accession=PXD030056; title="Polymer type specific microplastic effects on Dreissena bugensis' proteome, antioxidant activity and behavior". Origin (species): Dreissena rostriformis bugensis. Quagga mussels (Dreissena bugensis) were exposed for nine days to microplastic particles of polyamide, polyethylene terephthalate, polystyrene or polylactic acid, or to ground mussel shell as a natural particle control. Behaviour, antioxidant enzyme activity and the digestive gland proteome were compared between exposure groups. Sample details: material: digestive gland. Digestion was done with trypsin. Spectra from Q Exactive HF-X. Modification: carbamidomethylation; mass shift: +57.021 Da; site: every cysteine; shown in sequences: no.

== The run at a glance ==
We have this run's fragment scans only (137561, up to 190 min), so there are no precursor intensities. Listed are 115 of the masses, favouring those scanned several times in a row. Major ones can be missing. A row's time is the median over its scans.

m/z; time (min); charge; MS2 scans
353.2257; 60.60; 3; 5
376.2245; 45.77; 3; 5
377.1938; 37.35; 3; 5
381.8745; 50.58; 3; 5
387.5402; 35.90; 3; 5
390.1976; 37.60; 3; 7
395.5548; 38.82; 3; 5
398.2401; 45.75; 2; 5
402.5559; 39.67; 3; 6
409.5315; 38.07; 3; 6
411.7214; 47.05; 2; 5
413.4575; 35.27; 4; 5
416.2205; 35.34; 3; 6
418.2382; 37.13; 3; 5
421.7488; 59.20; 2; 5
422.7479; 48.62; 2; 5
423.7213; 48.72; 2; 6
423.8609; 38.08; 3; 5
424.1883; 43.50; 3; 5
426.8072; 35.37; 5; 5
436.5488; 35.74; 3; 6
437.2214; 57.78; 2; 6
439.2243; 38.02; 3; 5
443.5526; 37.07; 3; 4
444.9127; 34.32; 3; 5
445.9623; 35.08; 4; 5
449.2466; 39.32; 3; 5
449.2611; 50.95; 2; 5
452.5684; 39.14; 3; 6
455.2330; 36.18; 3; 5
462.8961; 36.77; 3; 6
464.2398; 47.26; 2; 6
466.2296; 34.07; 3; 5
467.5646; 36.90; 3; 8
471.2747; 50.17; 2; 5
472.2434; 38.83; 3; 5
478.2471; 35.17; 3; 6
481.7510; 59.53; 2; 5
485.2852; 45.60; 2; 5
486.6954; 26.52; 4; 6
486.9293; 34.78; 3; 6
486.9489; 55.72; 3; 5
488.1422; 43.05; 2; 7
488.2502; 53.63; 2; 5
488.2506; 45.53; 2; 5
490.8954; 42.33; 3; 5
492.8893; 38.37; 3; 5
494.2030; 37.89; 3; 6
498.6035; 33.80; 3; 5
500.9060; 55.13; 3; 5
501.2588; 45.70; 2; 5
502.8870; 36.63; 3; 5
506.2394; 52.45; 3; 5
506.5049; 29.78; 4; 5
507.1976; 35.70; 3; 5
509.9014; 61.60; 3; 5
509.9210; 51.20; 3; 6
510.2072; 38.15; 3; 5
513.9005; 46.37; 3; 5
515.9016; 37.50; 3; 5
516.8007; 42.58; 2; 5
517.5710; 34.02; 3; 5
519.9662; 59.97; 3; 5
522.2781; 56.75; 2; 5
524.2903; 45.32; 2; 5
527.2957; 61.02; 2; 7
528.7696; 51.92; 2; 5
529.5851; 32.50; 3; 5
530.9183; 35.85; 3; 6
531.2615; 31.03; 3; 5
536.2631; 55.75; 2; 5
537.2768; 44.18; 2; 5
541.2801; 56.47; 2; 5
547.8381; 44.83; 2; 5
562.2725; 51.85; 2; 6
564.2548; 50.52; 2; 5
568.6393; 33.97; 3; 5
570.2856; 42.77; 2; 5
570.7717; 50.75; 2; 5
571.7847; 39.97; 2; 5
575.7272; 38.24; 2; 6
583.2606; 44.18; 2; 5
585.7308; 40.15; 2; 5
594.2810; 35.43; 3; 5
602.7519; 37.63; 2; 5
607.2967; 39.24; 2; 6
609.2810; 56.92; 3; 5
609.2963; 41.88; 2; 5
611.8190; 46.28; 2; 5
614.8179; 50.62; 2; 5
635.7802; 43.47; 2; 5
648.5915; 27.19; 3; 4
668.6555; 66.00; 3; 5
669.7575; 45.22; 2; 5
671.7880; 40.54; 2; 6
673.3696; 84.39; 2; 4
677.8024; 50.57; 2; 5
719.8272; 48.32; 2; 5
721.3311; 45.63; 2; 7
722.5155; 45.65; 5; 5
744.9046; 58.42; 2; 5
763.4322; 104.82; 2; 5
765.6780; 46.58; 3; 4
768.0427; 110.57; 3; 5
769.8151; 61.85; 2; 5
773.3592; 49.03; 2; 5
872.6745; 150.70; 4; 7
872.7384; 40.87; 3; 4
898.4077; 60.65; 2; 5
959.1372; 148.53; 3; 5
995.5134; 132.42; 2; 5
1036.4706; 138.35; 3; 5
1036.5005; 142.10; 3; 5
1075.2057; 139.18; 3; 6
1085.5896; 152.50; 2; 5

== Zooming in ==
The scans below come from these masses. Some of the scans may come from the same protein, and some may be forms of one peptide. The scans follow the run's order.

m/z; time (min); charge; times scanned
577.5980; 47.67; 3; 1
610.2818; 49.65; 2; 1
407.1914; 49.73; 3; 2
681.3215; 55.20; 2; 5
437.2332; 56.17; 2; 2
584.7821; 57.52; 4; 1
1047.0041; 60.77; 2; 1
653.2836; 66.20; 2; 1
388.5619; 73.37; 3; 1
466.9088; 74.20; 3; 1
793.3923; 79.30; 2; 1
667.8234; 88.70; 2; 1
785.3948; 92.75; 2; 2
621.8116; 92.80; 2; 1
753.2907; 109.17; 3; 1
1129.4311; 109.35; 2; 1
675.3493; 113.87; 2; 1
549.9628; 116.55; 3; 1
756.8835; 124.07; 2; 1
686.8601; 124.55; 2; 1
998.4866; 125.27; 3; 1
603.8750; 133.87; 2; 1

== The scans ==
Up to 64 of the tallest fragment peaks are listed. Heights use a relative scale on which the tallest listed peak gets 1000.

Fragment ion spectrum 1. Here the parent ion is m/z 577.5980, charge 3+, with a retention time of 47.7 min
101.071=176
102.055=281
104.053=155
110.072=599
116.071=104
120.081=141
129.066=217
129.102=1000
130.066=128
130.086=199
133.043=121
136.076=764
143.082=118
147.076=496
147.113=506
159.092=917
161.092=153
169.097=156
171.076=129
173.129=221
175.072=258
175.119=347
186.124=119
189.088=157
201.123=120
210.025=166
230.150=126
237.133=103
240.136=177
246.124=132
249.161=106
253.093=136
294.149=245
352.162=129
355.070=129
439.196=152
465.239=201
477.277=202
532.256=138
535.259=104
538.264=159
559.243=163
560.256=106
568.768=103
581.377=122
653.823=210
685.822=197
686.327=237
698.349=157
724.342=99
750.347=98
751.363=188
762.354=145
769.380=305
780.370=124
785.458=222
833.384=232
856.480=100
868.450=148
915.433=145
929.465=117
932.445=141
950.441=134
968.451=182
Best hit: unassigned

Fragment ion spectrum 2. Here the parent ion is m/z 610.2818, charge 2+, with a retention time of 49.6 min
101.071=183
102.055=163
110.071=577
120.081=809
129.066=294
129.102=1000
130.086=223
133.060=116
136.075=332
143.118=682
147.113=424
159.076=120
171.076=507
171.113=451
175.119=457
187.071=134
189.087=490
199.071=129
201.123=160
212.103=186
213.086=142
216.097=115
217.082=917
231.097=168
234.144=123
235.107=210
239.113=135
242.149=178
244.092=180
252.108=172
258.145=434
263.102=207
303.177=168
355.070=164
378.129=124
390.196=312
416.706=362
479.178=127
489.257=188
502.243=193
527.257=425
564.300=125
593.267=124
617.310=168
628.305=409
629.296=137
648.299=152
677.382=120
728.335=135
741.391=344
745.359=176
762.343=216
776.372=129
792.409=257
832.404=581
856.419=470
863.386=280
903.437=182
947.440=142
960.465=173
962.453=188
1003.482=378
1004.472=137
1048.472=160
Best hit: unidentified

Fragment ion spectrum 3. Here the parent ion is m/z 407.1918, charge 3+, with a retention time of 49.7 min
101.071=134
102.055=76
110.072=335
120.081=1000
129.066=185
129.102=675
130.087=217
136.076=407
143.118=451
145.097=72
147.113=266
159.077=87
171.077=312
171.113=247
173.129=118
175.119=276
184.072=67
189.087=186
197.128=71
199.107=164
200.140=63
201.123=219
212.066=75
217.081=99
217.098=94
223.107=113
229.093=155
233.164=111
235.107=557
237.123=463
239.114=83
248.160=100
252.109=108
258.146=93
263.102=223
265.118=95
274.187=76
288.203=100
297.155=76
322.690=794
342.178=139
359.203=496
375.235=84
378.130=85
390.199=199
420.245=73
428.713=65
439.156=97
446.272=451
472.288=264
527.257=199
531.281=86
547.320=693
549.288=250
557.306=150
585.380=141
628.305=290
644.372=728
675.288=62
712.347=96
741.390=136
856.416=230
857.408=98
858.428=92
Best hit: no confident match

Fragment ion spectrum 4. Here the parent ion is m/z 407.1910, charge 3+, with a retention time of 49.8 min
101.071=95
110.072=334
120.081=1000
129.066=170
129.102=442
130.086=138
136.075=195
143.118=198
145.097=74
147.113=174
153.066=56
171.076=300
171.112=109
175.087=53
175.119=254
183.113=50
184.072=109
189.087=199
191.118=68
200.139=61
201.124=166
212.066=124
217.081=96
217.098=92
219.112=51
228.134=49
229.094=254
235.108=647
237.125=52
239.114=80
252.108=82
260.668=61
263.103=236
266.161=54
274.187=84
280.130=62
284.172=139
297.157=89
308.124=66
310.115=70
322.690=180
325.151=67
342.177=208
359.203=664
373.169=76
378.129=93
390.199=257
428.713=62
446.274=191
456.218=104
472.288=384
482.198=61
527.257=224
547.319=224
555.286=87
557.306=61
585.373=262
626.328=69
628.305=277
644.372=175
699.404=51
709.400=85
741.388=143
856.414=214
Best hit: unidentified

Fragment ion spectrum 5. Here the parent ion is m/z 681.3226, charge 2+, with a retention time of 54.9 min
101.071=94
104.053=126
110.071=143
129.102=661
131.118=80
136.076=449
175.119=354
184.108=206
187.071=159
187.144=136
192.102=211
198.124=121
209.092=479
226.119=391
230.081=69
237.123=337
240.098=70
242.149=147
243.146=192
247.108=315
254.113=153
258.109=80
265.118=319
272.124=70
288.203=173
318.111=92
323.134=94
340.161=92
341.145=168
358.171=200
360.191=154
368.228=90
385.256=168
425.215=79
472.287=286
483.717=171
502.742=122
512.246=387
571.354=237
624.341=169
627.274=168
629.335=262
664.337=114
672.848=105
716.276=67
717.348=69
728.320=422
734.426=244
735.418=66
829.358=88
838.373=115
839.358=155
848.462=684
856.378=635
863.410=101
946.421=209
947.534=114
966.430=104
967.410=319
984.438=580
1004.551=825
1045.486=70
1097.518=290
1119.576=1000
Best hit: YTIQQTDSSYR
Est. probability: 99%
From: VWFD domain-containing protein (DPMN_105036, A0A9D4H8U5, Dreissena polymorpha)
What each peak is: 101.071 immonium Q; 136.076 immonium Y; 175.119 y1; 237.123 a2; 247.108 b2-H2O; 265.118 b2; 340.161 int. QQT-H2O; 358.171 int. QQT; 360.191 b3-H2O; 425.215 y3; 483.717 y8-H2O²⁺; 512.246 y4; 627.274 y5; 728.320 y6; 838.373 y7-H2O; 839.358 y7-NH3; 856.378 y7; 966.430 y8-H2O; 967.410 y8-NH3; 984.438 y8; 1097.518 y9

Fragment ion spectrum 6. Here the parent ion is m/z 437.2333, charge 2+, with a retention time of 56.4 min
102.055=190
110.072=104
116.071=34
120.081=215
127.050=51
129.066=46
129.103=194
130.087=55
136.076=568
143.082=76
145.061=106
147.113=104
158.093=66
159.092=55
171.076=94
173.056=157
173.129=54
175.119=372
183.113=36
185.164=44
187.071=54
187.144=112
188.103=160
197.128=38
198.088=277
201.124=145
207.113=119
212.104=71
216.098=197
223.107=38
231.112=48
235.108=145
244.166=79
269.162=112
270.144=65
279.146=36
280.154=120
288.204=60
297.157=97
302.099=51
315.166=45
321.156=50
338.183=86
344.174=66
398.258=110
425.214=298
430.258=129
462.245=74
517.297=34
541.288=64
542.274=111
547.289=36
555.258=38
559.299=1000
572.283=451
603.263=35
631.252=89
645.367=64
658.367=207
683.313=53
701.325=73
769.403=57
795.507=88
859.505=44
Best hit: NTVPTWR
Est. probability: 95%
From: VWFD domain-containing protein (DPMN_105036, A0A9D4H8U5, Dreissena polymorpha)
What each peak is: 158.093 y1-NH3; 159.092 immonium W; 175.119 y1; 188.103 a2; 198.088 b2-H2O; 216.098 b2; 280.154 y4²⁺; 297.157 b3-H2O; 315.166 b3; 344.174 y2-NH3; 462.245 y3; 541.288 y4-H2O; 542.274 y4-NH3; 559.299 y4; 658.367 y5

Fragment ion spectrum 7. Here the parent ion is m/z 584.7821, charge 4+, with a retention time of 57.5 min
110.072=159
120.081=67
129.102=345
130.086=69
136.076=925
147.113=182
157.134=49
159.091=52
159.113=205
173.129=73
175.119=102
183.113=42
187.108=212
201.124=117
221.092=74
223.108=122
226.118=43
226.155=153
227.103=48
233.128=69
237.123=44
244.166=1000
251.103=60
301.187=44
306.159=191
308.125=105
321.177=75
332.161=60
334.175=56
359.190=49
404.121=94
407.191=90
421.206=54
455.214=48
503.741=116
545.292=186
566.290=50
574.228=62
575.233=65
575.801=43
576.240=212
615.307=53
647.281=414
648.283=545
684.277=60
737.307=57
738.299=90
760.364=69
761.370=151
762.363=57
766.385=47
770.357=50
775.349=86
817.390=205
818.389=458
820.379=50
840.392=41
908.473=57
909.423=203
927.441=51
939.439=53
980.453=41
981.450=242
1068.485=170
Best hit: DKNSGLPKGEATVTYDDPETAK
Est. probability: 60%
From: RNA-binding protein cabeza-like (DPMN_001584, A0A9D4RT09, Dreissena polymorpha), if the peptide is right
What each peak is: 129.102 y1-H2O; 130.086 y1-NH3; 136.076 immonium Y; 147.113 y1; 201.124 y2-NH3; 223.108 b4²⁺; 226.118 b2-H2O; 227.103 b2-NH3; 301.187 y3-H2O; 545.292 y5; 615.307 b6; 775.349 y7

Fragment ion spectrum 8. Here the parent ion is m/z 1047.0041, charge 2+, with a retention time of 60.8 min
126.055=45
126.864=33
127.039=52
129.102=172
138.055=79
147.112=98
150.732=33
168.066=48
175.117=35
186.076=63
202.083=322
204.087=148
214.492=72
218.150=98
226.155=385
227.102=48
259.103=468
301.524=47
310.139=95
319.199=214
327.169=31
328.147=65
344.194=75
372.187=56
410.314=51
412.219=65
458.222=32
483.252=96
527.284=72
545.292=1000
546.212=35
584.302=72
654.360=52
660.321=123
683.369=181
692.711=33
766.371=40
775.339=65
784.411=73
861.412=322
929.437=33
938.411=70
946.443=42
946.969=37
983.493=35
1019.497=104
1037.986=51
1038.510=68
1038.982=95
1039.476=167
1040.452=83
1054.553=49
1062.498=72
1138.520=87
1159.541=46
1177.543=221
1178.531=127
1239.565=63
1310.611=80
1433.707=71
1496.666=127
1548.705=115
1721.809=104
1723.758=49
Best hit: NSGLPKGEATVTYDDPETAK
Est. probability: 99%
From: RNA-binding protein cabeza-like (DPMN_001584, A0A9D4RT09, Dreissena polymorpha)
What each peak is: 129.102 y1-H2O; 147.112 y1; 202.083 b2; 218.150 y2; 226.155 int. PK; 227.102 int. PE; 259.103 b3; 319.199 y3; 344.194 a4; 372.187 b4; 412.219 int. PKGE; 483.252 int. PKGEA; 527.284 y5-H2O; 545.292 y5; 584.302 int. PKGEAT; 654.360 b7; 660.321 y6; 766.371 b8-NH3; 775.339 y7; 861.412 y16²⁺; 929.437 b18-H2O²⁺; 938.411 y8; 1037.986 prec-H2O²⁺; 1039.476 y9; 1054.553 b11; 1138.520 y10; 1239.565 y11; 1310.611 y12; 1433.707 b14; 1496.666 y14; 1548.705 b15; 1721.809 y16

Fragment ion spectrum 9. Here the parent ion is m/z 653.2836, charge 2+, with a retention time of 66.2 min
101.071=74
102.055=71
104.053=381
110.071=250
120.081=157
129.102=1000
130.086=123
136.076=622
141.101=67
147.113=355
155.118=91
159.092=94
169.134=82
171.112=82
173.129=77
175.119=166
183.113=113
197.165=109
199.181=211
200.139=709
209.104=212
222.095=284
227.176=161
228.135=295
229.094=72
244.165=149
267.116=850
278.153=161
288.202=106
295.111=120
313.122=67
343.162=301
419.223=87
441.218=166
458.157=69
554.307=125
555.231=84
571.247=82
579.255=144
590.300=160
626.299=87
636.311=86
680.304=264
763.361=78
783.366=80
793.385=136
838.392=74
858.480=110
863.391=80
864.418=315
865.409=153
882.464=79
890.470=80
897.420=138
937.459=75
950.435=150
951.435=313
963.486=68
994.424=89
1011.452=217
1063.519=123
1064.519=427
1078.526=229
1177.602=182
Best hit: MYNNNDLYMK
Est. probability: 99%
From: VWFD domain-containing protein (DPMN_105036, A0A9D4H8U5, Dreissena polymorpha)
What each peak is: 104.053 immonium M; 129.102 y1-H2O; 130.086 y1-NH3; 136.076 immonium Y; 147.113 y1; 267.116 a2; 278.153 y2; 295.111 b2; 343.162 int. NDL; 441.218 y3; 554.307 y4; 579.255 y9-NH3²⁺; 783.366 y6; 897.420 y7; 994.424 y8-NH3; 1011.452 y8

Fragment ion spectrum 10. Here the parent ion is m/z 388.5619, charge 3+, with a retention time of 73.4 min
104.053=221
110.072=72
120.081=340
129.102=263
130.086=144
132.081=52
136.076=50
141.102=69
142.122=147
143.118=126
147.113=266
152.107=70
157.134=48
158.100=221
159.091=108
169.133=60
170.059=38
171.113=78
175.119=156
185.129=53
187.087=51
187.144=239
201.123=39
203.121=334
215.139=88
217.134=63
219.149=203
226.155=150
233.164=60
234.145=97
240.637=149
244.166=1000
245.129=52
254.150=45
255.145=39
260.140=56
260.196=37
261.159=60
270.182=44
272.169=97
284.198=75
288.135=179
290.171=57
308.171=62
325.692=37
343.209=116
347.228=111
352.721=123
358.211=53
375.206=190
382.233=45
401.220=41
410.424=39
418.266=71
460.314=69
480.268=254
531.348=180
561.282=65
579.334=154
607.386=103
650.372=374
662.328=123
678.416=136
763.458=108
Best hit: MLGVIAVHAPR
Est. probability: 99%
From: VWFD domain-containing protein (DPMN_105036, A0A9D4H8U5, Dreissena polymorpha)
What each peak is: 104.053 immonium M; 110.072 immonium H; 175.119 y1; 217.134 a2; 240.637 y4²⁺; 245.129 b2; 255.145 y2-NH3; 270.182 int. LGV; 272.169 y2; 284.198 int. VIA; 290.171 y5²⁺; 308.171 int. AVH; 325.692 y6²⁺; 343.209 y3; 382.233 y7²⁺; 401.220 b4; 480.268 y4; 579.334 y5; 650.372 y6; 763.458 y7

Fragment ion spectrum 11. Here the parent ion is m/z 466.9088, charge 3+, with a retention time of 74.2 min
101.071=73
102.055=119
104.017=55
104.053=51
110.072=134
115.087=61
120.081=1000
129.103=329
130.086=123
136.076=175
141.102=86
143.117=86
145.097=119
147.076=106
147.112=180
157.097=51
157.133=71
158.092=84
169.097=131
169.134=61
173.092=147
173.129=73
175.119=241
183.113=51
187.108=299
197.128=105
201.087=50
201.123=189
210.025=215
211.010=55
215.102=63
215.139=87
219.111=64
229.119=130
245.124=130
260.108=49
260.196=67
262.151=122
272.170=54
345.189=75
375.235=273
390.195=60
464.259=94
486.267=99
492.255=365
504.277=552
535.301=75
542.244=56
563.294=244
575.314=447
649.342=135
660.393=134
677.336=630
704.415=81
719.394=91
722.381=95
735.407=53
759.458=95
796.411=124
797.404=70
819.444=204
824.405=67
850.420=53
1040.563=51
Best hit: RTSFANFAEISR
Est. probability: 99%
From: Eukaryotic translation initiation factor 2 subunit 2 (DPMN_177393, A0A9D4ED73, Dreissena polymorpha)
What each peak is: 102.055 immonium E; 120.081 immonium F; 158.092 y1-NH3; 173.092 int. AE-CO; 173.129 int. IS-CO; 175.119 y1; 183.113 int. IS-H2O; 201.087 int. AE; 201.123 int. IS; 219.111 int. FA; 245.124 y2-NH3; 262.151 y2; 345.189 b3; 375.235 y3; 464.259 a4; 486.267 y4-H2O; 492.255 b4; 504.277 y4; 535.301 a5; 563.294 b5; 575.314 y5; 649.342 a6; 677.336 b6; 722.381 y6; 796.411 a7; 824.405 b7

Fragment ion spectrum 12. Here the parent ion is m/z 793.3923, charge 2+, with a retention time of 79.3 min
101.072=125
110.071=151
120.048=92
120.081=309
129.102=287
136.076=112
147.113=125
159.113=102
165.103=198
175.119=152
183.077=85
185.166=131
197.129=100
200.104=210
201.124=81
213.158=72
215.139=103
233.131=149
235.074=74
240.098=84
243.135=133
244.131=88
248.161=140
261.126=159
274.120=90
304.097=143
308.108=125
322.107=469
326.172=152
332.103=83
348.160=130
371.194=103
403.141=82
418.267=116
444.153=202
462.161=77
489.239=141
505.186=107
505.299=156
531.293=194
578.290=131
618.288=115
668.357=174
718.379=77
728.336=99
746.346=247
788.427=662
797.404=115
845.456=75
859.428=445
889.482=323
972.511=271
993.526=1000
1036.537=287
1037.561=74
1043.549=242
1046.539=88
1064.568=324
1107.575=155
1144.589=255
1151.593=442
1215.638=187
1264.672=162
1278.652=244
Best hit: SSM(+15.99)LSAPVEYSGITK
Est. probability: 99%
From: VWFD domain-containing protein (DPMN_105036, A0A9D4H8U5, Dreissena polymorpha)
What each peak is: 129.102 y1-H2O; 136.076 immonium Y; 147.113 y1; 248.161 y2; 304.097 b3-H2O; 322.107 b3; 326.172 int. PVE; 348.160 int. SM(+15.99)L; 371.194 b4-CH4SO; 418.267 y4; 505.299 y5; 668.357 y6; 797.404 y7; 993.526 y9; 1064.568 y10; 1151.593 y11; 1264.672 y12

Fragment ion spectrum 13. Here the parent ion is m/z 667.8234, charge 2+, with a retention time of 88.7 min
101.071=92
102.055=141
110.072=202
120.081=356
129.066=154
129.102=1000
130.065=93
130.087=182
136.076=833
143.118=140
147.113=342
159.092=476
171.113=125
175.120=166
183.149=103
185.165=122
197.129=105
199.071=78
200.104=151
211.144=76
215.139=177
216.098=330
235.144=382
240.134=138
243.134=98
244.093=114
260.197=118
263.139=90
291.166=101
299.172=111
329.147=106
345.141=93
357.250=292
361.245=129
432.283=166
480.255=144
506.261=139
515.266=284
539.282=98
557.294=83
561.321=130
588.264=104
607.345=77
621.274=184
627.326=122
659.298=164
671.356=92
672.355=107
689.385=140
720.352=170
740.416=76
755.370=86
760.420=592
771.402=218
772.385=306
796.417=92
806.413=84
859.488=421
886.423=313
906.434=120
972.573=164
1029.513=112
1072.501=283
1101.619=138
Best hit: VYWDANNDPLK
Est. probability: 99%
From: VWFD domain-containing protein (DPMN_105036, A0A9D4H8U5, Dreissena polymorpha)
What each peak is: 129.102 y1-H2O; 130.087 y1-NH3; 136.076 immonium Y; 147.113 y1; 159.092 immonium W; 235.144 a2; 260.197 y2; 263.139 b2; 357.250 y3; 771.402 y7; 886.423 y8; 1072.501 y9

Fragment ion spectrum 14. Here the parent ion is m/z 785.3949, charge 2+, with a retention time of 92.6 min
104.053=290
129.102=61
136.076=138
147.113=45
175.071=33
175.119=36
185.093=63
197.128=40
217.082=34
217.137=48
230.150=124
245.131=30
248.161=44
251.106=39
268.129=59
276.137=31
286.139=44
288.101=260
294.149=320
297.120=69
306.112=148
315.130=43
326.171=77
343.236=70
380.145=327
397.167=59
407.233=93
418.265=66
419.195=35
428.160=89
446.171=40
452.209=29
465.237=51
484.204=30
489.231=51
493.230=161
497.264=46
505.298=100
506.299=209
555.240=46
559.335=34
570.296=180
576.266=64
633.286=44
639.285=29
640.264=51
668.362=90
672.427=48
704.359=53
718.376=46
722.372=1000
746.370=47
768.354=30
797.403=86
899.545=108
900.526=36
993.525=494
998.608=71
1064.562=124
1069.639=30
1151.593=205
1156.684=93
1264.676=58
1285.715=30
Against scan 12, the neutral mass is about 15.99 Da lighter. Recurring here: that scan's y4, y5, y6, y7, y9, y10, y11 and y12. Shifted by that mass: that scan's b3 to 306.112.
Best hit: SSMLSAPVEYSGITK
Est. probability: 99%
From: VWFD domain-containing protein (DPMN_105036, A0A9D4H8U5, Dreissena polymorpha)
What each peak is: 104.053 immonium M; 129.102 y1-H2O; 136.076 immonium Y; 147.113 y1; 175.071 b2; 230.150 y2-H2O; 248.161 y2; 288.101 b3-H2O; 306.112 b3; 326.171 int. PVE; 343.236 y3-H2O; 380.145 int. EYS; 418.265 y4; 419.195 b4; 489.231 int. PVEY; 497.264 y9²⁺; 505.298 y5; 576.266 int. PVEYS; 633.286 int. PVEYSG; 668.362 y6; 797.403 y7; 993.525 y9; 1064.562 y10; 1151.593 y11; 1264.676 y12

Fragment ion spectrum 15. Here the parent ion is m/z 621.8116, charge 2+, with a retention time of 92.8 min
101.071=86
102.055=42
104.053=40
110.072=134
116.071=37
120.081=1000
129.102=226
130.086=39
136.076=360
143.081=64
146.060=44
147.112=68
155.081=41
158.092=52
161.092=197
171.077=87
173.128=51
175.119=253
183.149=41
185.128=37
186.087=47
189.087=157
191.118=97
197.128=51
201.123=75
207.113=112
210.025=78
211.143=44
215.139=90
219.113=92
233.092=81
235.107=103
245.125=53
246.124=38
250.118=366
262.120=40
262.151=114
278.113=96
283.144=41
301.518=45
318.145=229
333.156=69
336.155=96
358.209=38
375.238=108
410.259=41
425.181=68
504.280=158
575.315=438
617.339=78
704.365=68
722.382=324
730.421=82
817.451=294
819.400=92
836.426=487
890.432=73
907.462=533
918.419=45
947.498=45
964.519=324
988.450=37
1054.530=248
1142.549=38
Compared with scan 11, the neutral mass is about 156.10 Da lighter. Shared peaks include that scan's y1, y2, y3, y4, y5 and y6. Shifted by that mass: that scan's b3 to 189.087 (b2 here), b4 to 336.155 (b3 here).
Best hit: TSFANFAEISR
Est. probability: 99%
From: Eukaryotic translation initiation factor 2 subunit 2 (DPMN_177393, A0A9D4ED73, Dreissena polymorpha)
What each peak is: 102.055 immonium E; 120.081 immonium F; 158.092 y1-NH3; 161.092 a2; 171.077 b2-H2O; 173.128 int. IS-CO; 175.119 y1; 186.087 int. AN; 189.087 b2; 191.118 int. FA-CO; 201.123 int. IS; 207.113 int. SF-CO; 219.113 int. FA; 235.107 int. SF; 245.125 y2-NH3; 262.120 int. NF; 262.151 y2; 318.145 b3-H2O; 333.156 int. FAN; 336.155 b3; 358.209 y3-NH3; 375.238 y3; 504.280 y4; 575.315 y5; 704.365 y6-H2O; 722.382 y6; 819.400 y7-NH3; 836.426 y7; 890.432 y8-NH3; 907.462 y8; 1054.530 y9
Probable second peptide in the scan: NYFSLNTLNR (2+), giving 278.113 b2; 425.181 b3; 617.339 y5; 730.421 y6; 817.451 y7; 964.519 y8

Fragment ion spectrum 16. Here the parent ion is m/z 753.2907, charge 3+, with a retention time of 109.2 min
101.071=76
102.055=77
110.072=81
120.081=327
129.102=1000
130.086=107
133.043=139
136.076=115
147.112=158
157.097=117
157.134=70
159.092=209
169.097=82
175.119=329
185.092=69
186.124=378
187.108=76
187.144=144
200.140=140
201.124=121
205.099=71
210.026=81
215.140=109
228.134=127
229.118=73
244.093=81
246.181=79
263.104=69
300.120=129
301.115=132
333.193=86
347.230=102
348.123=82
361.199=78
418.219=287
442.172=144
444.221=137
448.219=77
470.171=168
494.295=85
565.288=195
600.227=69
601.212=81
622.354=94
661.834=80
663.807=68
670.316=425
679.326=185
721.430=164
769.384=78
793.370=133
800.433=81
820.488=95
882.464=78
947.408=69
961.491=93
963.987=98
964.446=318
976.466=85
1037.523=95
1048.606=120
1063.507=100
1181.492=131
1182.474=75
Best hit: QGDWM(+15.99)CPADGCGNNNFGWR
Est. probability: 98%
From: RNA-binding protein cabeza-like (DPMN_001584, A0A9D4RT09, Dreissena polymorpha)
What each peak is: 101.071 a1; 120.081 immonium F; 133.043 immonium C(cam); 159.092 immonium W; 175.119 y1; 244.093 int. ADG; 301.115 b3; 361.199 y2; 418.219 y3; 470.171 b4-NH3; 565.288 y4; 679.326 y5; 793.370 y6; 947.408 y8-NH3; 964.446 y8; 1181.492 y10

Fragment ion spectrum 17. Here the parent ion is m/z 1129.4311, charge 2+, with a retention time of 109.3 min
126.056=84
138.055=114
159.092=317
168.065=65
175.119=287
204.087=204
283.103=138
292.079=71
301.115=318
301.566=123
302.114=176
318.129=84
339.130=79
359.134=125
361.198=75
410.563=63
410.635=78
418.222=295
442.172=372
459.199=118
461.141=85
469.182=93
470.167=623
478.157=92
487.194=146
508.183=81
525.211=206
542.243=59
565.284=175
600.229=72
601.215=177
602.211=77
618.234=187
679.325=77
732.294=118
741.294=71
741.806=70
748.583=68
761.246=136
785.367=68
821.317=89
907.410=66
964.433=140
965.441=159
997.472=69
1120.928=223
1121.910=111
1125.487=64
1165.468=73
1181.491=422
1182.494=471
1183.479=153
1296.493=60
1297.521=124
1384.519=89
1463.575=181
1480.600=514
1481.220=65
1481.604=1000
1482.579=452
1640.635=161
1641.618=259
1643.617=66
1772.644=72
The same neutral mass as scan 16, in a different charge state and at about the same time. A modification may sit on another residue here, which would move the fragments between the two sites. Recurring here: scan 16's b3, y1, y2, y3, y4, y5, y8 and y10.
Best hit: QGDWMCP(+15.99)ADGCGNNNFGWR
Est. probability: 99%
From: RNA-binding protein cabeza-like (DPMN_001584, A0A9D4RT09, Dreissena polymorpha)
What each peak is: 159.092 immonium W; 175.119 y1; 283.103 b3-H2O; 292.079 int. MC; 301.115 b3; 302.114 int. DW; 318.129 int. WM; 359.134 int. GDW; 361.198 y2; 418.222 y3; 459.199 a4; 469.182 b4-H2O; 470.167 b4-NH3; 478.157 int. WMC; 487.194 b4; 565.284 y4; 600.229 b5-H2O; 601.215 b5-NH3; 618.234 b5; 679.325 y5; 732.294 y13-NH3²⁺; 761.246 b6-NH3; 907.410 y7; 964.433 y8; 965.441 y8 M+1; 1120.928 prec-NH3²⁺; 1181.491 y10; 1182.494 y10 M+1; 1463.575 y13-NH3; 1480.600 y13; 1640.635 y14

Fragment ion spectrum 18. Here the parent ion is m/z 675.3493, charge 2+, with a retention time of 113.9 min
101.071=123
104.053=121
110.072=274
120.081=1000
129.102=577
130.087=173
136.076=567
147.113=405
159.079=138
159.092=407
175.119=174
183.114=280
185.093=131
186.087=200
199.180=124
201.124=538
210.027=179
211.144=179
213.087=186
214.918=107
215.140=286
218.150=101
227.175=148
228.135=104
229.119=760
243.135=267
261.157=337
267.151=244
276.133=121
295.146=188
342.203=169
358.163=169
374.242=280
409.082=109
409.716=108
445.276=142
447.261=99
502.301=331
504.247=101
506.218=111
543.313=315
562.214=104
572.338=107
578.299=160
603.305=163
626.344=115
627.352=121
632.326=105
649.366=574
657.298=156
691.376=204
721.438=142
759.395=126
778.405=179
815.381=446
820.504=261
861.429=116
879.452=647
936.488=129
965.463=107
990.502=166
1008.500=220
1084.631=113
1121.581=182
Best hit: LDLETEFGALNK
Est. probability: 99%
From: VWFD domain-containing protein (DPMN_105036, A0A9D4H8U5, Dreissena polymorpha)
What each peak is: 120.081 immonium F; 129.102 y1-H2O; 130.087 y1-NH3; 147.113 y1; 201.124 a2; 215.140 int. LE-CO; 228.135 int. LN; 229.119 b2; 243.135 int. LE; 261.157 y2; 276.133 int. FGA; 342.203 b3; 358.163 int. DLE; 374.242 y3; 445.276 y4; 502.301 y5; 649.366 y6; 778.405 y7; 879.452 y8; 990.502 y9-H2O; 1008.500 y9; 1121.581 y10

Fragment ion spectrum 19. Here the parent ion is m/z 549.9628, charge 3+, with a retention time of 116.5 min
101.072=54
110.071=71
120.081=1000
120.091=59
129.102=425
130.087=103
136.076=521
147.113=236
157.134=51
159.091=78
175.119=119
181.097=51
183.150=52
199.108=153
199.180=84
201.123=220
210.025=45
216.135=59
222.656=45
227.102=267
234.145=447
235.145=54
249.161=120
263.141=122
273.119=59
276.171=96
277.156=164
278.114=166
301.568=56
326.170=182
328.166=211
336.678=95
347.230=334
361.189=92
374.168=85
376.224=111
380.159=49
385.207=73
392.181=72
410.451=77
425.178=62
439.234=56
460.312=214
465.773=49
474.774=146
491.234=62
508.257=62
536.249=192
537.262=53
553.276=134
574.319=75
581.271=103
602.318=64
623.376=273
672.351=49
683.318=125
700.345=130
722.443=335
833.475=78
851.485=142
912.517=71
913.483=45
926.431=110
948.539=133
Best hit: FKYNFPEVYLLSK
Est. probability: 99%
From: VWFD domain-containing protein (DPMN_105036, A0A9D4H8U5, Dreissena polymorpha)
What each peak is: 120.081 immonium F; 129.102 y1-H2O; 130.087 y1-NH3; 136.076 immonium Y; 147.113 y1; 199.108 int. PE-CO; 201.123 int. LS; 216.135 y2-H2O; 227.102 int. PE; 234.145 y2; 235.145 int. VY-CO; 249.161 int. YL-CO; 263.141 int. VY; 276.171 b2; 277.156 int. YL; 278.114 int. YN; 326.170 int. PEV; 347.230 y3; 374.168 int. FPE; 376.224 int. VYL; 392.181 int. EVY; 439.234 b3; 460.312 y4; 465.773 y8-H2O²⁺; 474.774 y8²⁺; 536.249 b4-NH3; 553.276 b4; 602.318 int. PEVYL; 623.376 y5; 672.351 a5; 683.318 b5-NH3; 700.345 b5; 722.443 y6; 833.475 y7-H2O; 851.485 y7; 948.539 y8

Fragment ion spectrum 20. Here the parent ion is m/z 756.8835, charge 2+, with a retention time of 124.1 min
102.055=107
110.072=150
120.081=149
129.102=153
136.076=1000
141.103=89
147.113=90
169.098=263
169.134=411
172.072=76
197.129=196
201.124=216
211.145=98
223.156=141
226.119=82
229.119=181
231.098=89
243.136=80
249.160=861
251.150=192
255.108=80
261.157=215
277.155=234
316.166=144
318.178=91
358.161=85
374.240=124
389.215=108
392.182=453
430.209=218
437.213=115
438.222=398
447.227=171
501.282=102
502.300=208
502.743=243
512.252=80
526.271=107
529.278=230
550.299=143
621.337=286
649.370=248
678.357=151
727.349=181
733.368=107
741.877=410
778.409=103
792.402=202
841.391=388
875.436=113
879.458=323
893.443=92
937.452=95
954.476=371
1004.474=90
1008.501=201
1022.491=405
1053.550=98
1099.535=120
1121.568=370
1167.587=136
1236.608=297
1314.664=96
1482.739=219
Relative to scan 18, the neutral mass is about 163.07 Da heavier. Shared peaks include that scan's y1, y2, y3, y5, y6, y7, y8 and y9. Moved by the same mass: scan 18's b2 to 392.182 (b3 here).
Best hit: YLDLETEFGALNK
Est. probability: 99%
From: VWFD domain-containing protein (DPMN_105036, A0A9D4H8U5, Dreissena polymorpha)
What each peak is: 102.055 immonium E; 120.081 immonium F; 129.102 y1-H2O; 136.076 immonium Y; 147.113 y1; 249.160 a2; 261.157 y2; 277.155 b2; 358.161 int. DLE; 374.240 y3; 392.182 b3; 502.300 y5; 649.370 y6; 778.409 y7; 879.458 y8; 1008.501 y9; 1236.608 y11
Probable second peptide in the scan: HIADLAGNTEVILPVPAFNVINGGSHAGNK (4+), giving 251.150 b2; 318.178 y3; 389.215 y4; 437.213 b4; 526.271 y5; 550.299 b5; 621.337 b6; 678.357 b7; 727.349 y8; 792.402 b8; 841.391 y9; 893.443 b9; 954.476 y10; 1022.491 b10; 1053.550 y11; 1121.568 b11; 1167.587 y12; 1314.664 y13; 1482.739 y15

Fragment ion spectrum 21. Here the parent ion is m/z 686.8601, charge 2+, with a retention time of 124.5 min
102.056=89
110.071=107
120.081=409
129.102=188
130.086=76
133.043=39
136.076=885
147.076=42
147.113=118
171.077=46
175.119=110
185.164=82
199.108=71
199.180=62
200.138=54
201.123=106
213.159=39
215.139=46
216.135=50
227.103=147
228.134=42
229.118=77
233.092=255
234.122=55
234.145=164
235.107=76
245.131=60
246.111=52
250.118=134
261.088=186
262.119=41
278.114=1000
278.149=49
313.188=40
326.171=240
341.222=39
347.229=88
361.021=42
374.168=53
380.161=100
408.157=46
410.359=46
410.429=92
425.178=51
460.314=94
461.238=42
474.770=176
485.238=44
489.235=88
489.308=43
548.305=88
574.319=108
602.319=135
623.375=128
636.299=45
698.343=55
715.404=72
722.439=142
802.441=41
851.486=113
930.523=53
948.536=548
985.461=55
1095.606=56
Compared with scan 19, this peptide measures about 275.16 Da lighter. Recurring here: that scan's y2, y3, y4, y5, y6, y7, y8 and y8²⁺. Moved by the same mass: that scan's b4 to 278.114 (b2 here), b5 to 425.178 (b3 here).
Best hit: YNFPEVYLLSK
Est. probability: 99%
From: VWFD domain-containing protein (DPMN_105036, A0A9D4H8U5, Dreissena polymorpha)
What each peak is: 102.056 immonium E; 120.081 immonium F; 129.102 y1-H2O; 130.086 y1-NH3; 136.076 immonium Y; 147.113 y1; 199.108 int. PE-CO; 201.123 int. LS; 216.135 y2-H2O; 227.103 int. PE; 229.118 int. EV; 234.122 int. NF-CO; 234.145 y2; 250.118 a2; 261.088 b2-NH3; 262.119 int. NF; 278.114 b2; 326.171 int. PEV; 347.229 y3; 374.168 int. FPE; 408.157 b3-NH3; 425.178 b3; 460.314 y4; 474.770 y8²⁺; 489.235 int. PEVY; 489.308 int. VYLL; 548.305 y9²⁺; 602.319 int. PEVYL; 623.375 y5; 715.404 int. PEVYLL; 722.439 y6; 851.486 y7; 930.523 y8-H2O; 948.536 y8; 1095.606 y9

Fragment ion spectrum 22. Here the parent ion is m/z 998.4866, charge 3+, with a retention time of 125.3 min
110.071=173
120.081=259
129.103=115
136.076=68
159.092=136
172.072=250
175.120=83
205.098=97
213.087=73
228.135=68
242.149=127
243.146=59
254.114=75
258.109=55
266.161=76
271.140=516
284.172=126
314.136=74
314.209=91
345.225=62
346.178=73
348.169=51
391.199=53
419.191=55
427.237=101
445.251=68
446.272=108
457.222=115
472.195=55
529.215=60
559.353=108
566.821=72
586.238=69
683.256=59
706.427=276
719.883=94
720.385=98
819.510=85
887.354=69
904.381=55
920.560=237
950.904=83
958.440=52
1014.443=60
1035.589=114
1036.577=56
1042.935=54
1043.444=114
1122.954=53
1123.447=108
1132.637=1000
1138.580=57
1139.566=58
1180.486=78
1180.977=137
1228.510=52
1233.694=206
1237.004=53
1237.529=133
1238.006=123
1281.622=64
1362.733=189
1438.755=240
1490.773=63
Best hit: unassigned

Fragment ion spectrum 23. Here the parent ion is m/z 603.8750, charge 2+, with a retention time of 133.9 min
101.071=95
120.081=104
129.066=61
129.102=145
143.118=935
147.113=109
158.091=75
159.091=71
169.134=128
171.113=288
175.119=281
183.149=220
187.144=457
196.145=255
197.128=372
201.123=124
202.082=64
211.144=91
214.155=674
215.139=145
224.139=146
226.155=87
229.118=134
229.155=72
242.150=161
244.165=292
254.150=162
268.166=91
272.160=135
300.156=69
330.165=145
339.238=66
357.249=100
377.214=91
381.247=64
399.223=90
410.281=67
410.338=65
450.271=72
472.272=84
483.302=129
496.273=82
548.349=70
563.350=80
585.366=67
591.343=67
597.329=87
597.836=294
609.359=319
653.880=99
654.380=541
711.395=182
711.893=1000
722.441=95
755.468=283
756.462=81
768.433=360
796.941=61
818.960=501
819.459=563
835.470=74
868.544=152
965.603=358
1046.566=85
Best hit: QLPLGLLDLPK
Est. probability: 99%
From: VWFD domain-containing protein (DPMN_105036, A0A9D4H8U5, Dreissena polymorpha)
What each peak is: 101.071 a1; 129.102 y1-H2O; 147.113 y1; 214.155 a2; 224.139 b2-H2O; 226.155 y2-H2O; 242.150 b2; 244.165 y2; 268.166 int. PLG; 339.238 y3-H2O; 357.249 y3; 381.247 int. LPLG; 399.223 int. GLLD; 472.272 y4; 483.302 y9²⁺; 585.366 y5; 609.359 int. PLGLLD; 755.468 y7; 868.544 y8; 965.603 y9

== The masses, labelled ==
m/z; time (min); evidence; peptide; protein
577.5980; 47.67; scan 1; no label; -
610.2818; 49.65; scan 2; no label; -
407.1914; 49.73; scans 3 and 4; no label; -
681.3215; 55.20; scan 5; YTIQQTDSSYR; VWFD domain-containing protein (A0A9D4H8U5)
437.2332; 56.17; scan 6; NTVPTWR; VWFD domain-containing protein (A0A9D4H8U5)
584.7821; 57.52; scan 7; DKNSGLPKGEATVTYDDPETAK (uncertain); RNA-binding protein cabeza-like (A0A9D4RT09), if the peptide is right
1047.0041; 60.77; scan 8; NSGLPKGEATVTYDDPETAK; RNA-binding protein cabeza-like (A0A9D4RT09)
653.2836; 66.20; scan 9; MYNNNDLYMK; VWFD domain-containing protein (A0A9D4H8U5)
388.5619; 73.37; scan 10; MLGVIAVHAPR; VWFD domain-containing protein (A0A9D4H8U5)
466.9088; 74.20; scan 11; RTSFANFAEISR; Eukaryotic translation initiation factor 2 subunit 2 (A0A9D4ED73)
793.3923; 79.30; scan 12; SSM(+15.99)LSAPVEYSGITK; VWFD domain-containing protein (A0A9D4H8U5)
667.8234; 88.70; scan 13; VYWDANNDPLK; VWFD domain-containing protein (A0A9D4H8U5)
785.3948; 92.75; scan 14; SSMLSAPVEYSGITK; VWFD domain-containing protein (A0A9D4H8U5)
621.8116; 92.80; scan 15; TSFANFAEISR; Eukaryotic translation initiation factor 2 subunit 2 (A0A9D4ED73)
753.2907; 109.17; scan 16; QGDWM(+15.99)CPADGCGNNNFGWR; RNA-binding protein cabeza-like (A0A9D4RT09)
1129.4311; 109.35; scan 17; QGDWMCP(+15.99)ADGCGNNNFGWR; RNA-binding protein cabeza-like (A0A9D4RT09)
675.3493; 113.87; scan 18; LDLETEFGALNK; VWFD domain-containing protein (A0A9D4H8U5)
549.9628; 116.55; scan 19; FKYNFPEVYLLSK; VWFD domain-containing protein (A0A9D4H8U5)
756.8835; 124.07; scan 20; YLDLETEFGALNK; VWFD domain-containing protein (A0A9D4H8U5)
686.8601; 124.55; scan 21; YNFPEVYLLSK; VWFD domain-containing protein (A0A9D4H8U5)
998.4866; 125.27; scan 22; no label; -
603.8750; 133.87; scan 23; QLPLGLLDLPK; VWFD domain-containing protein (A0A9D4H8U5)

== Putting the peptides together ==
- Scans 5, 6, 9, 10, 12, 13, 14, 18, 19, 20, 21 and 23: 11 peptides of VWFD domain-containing protein (DPMN_105036, A0A9D4H8U5, Dreissena polymorpha). These scans cover residues 117-129, 394-408, 524-547, 687-697, 762-772, 862-868, 1019-1028 and 1267-1277 of its 1910 residues.
- Scans 8, 16 and 17: 2 peptides of RNA-binding protein cabeza-like (DPMN_001584, A0A9D4RT09, Dreissena polymorpha). These scans cover residues 303-322 and 382-400 of its 493 residues. Scan 7 may belong here too.
- Scans 11 and 15: 2 peptides of Eukaryotic translation initiation factor 2 subunit 2 (DPMN_177393, A0A9D4ED73, Dreissena polymorpha). These scans cover residues 205-216 of its 235 residues.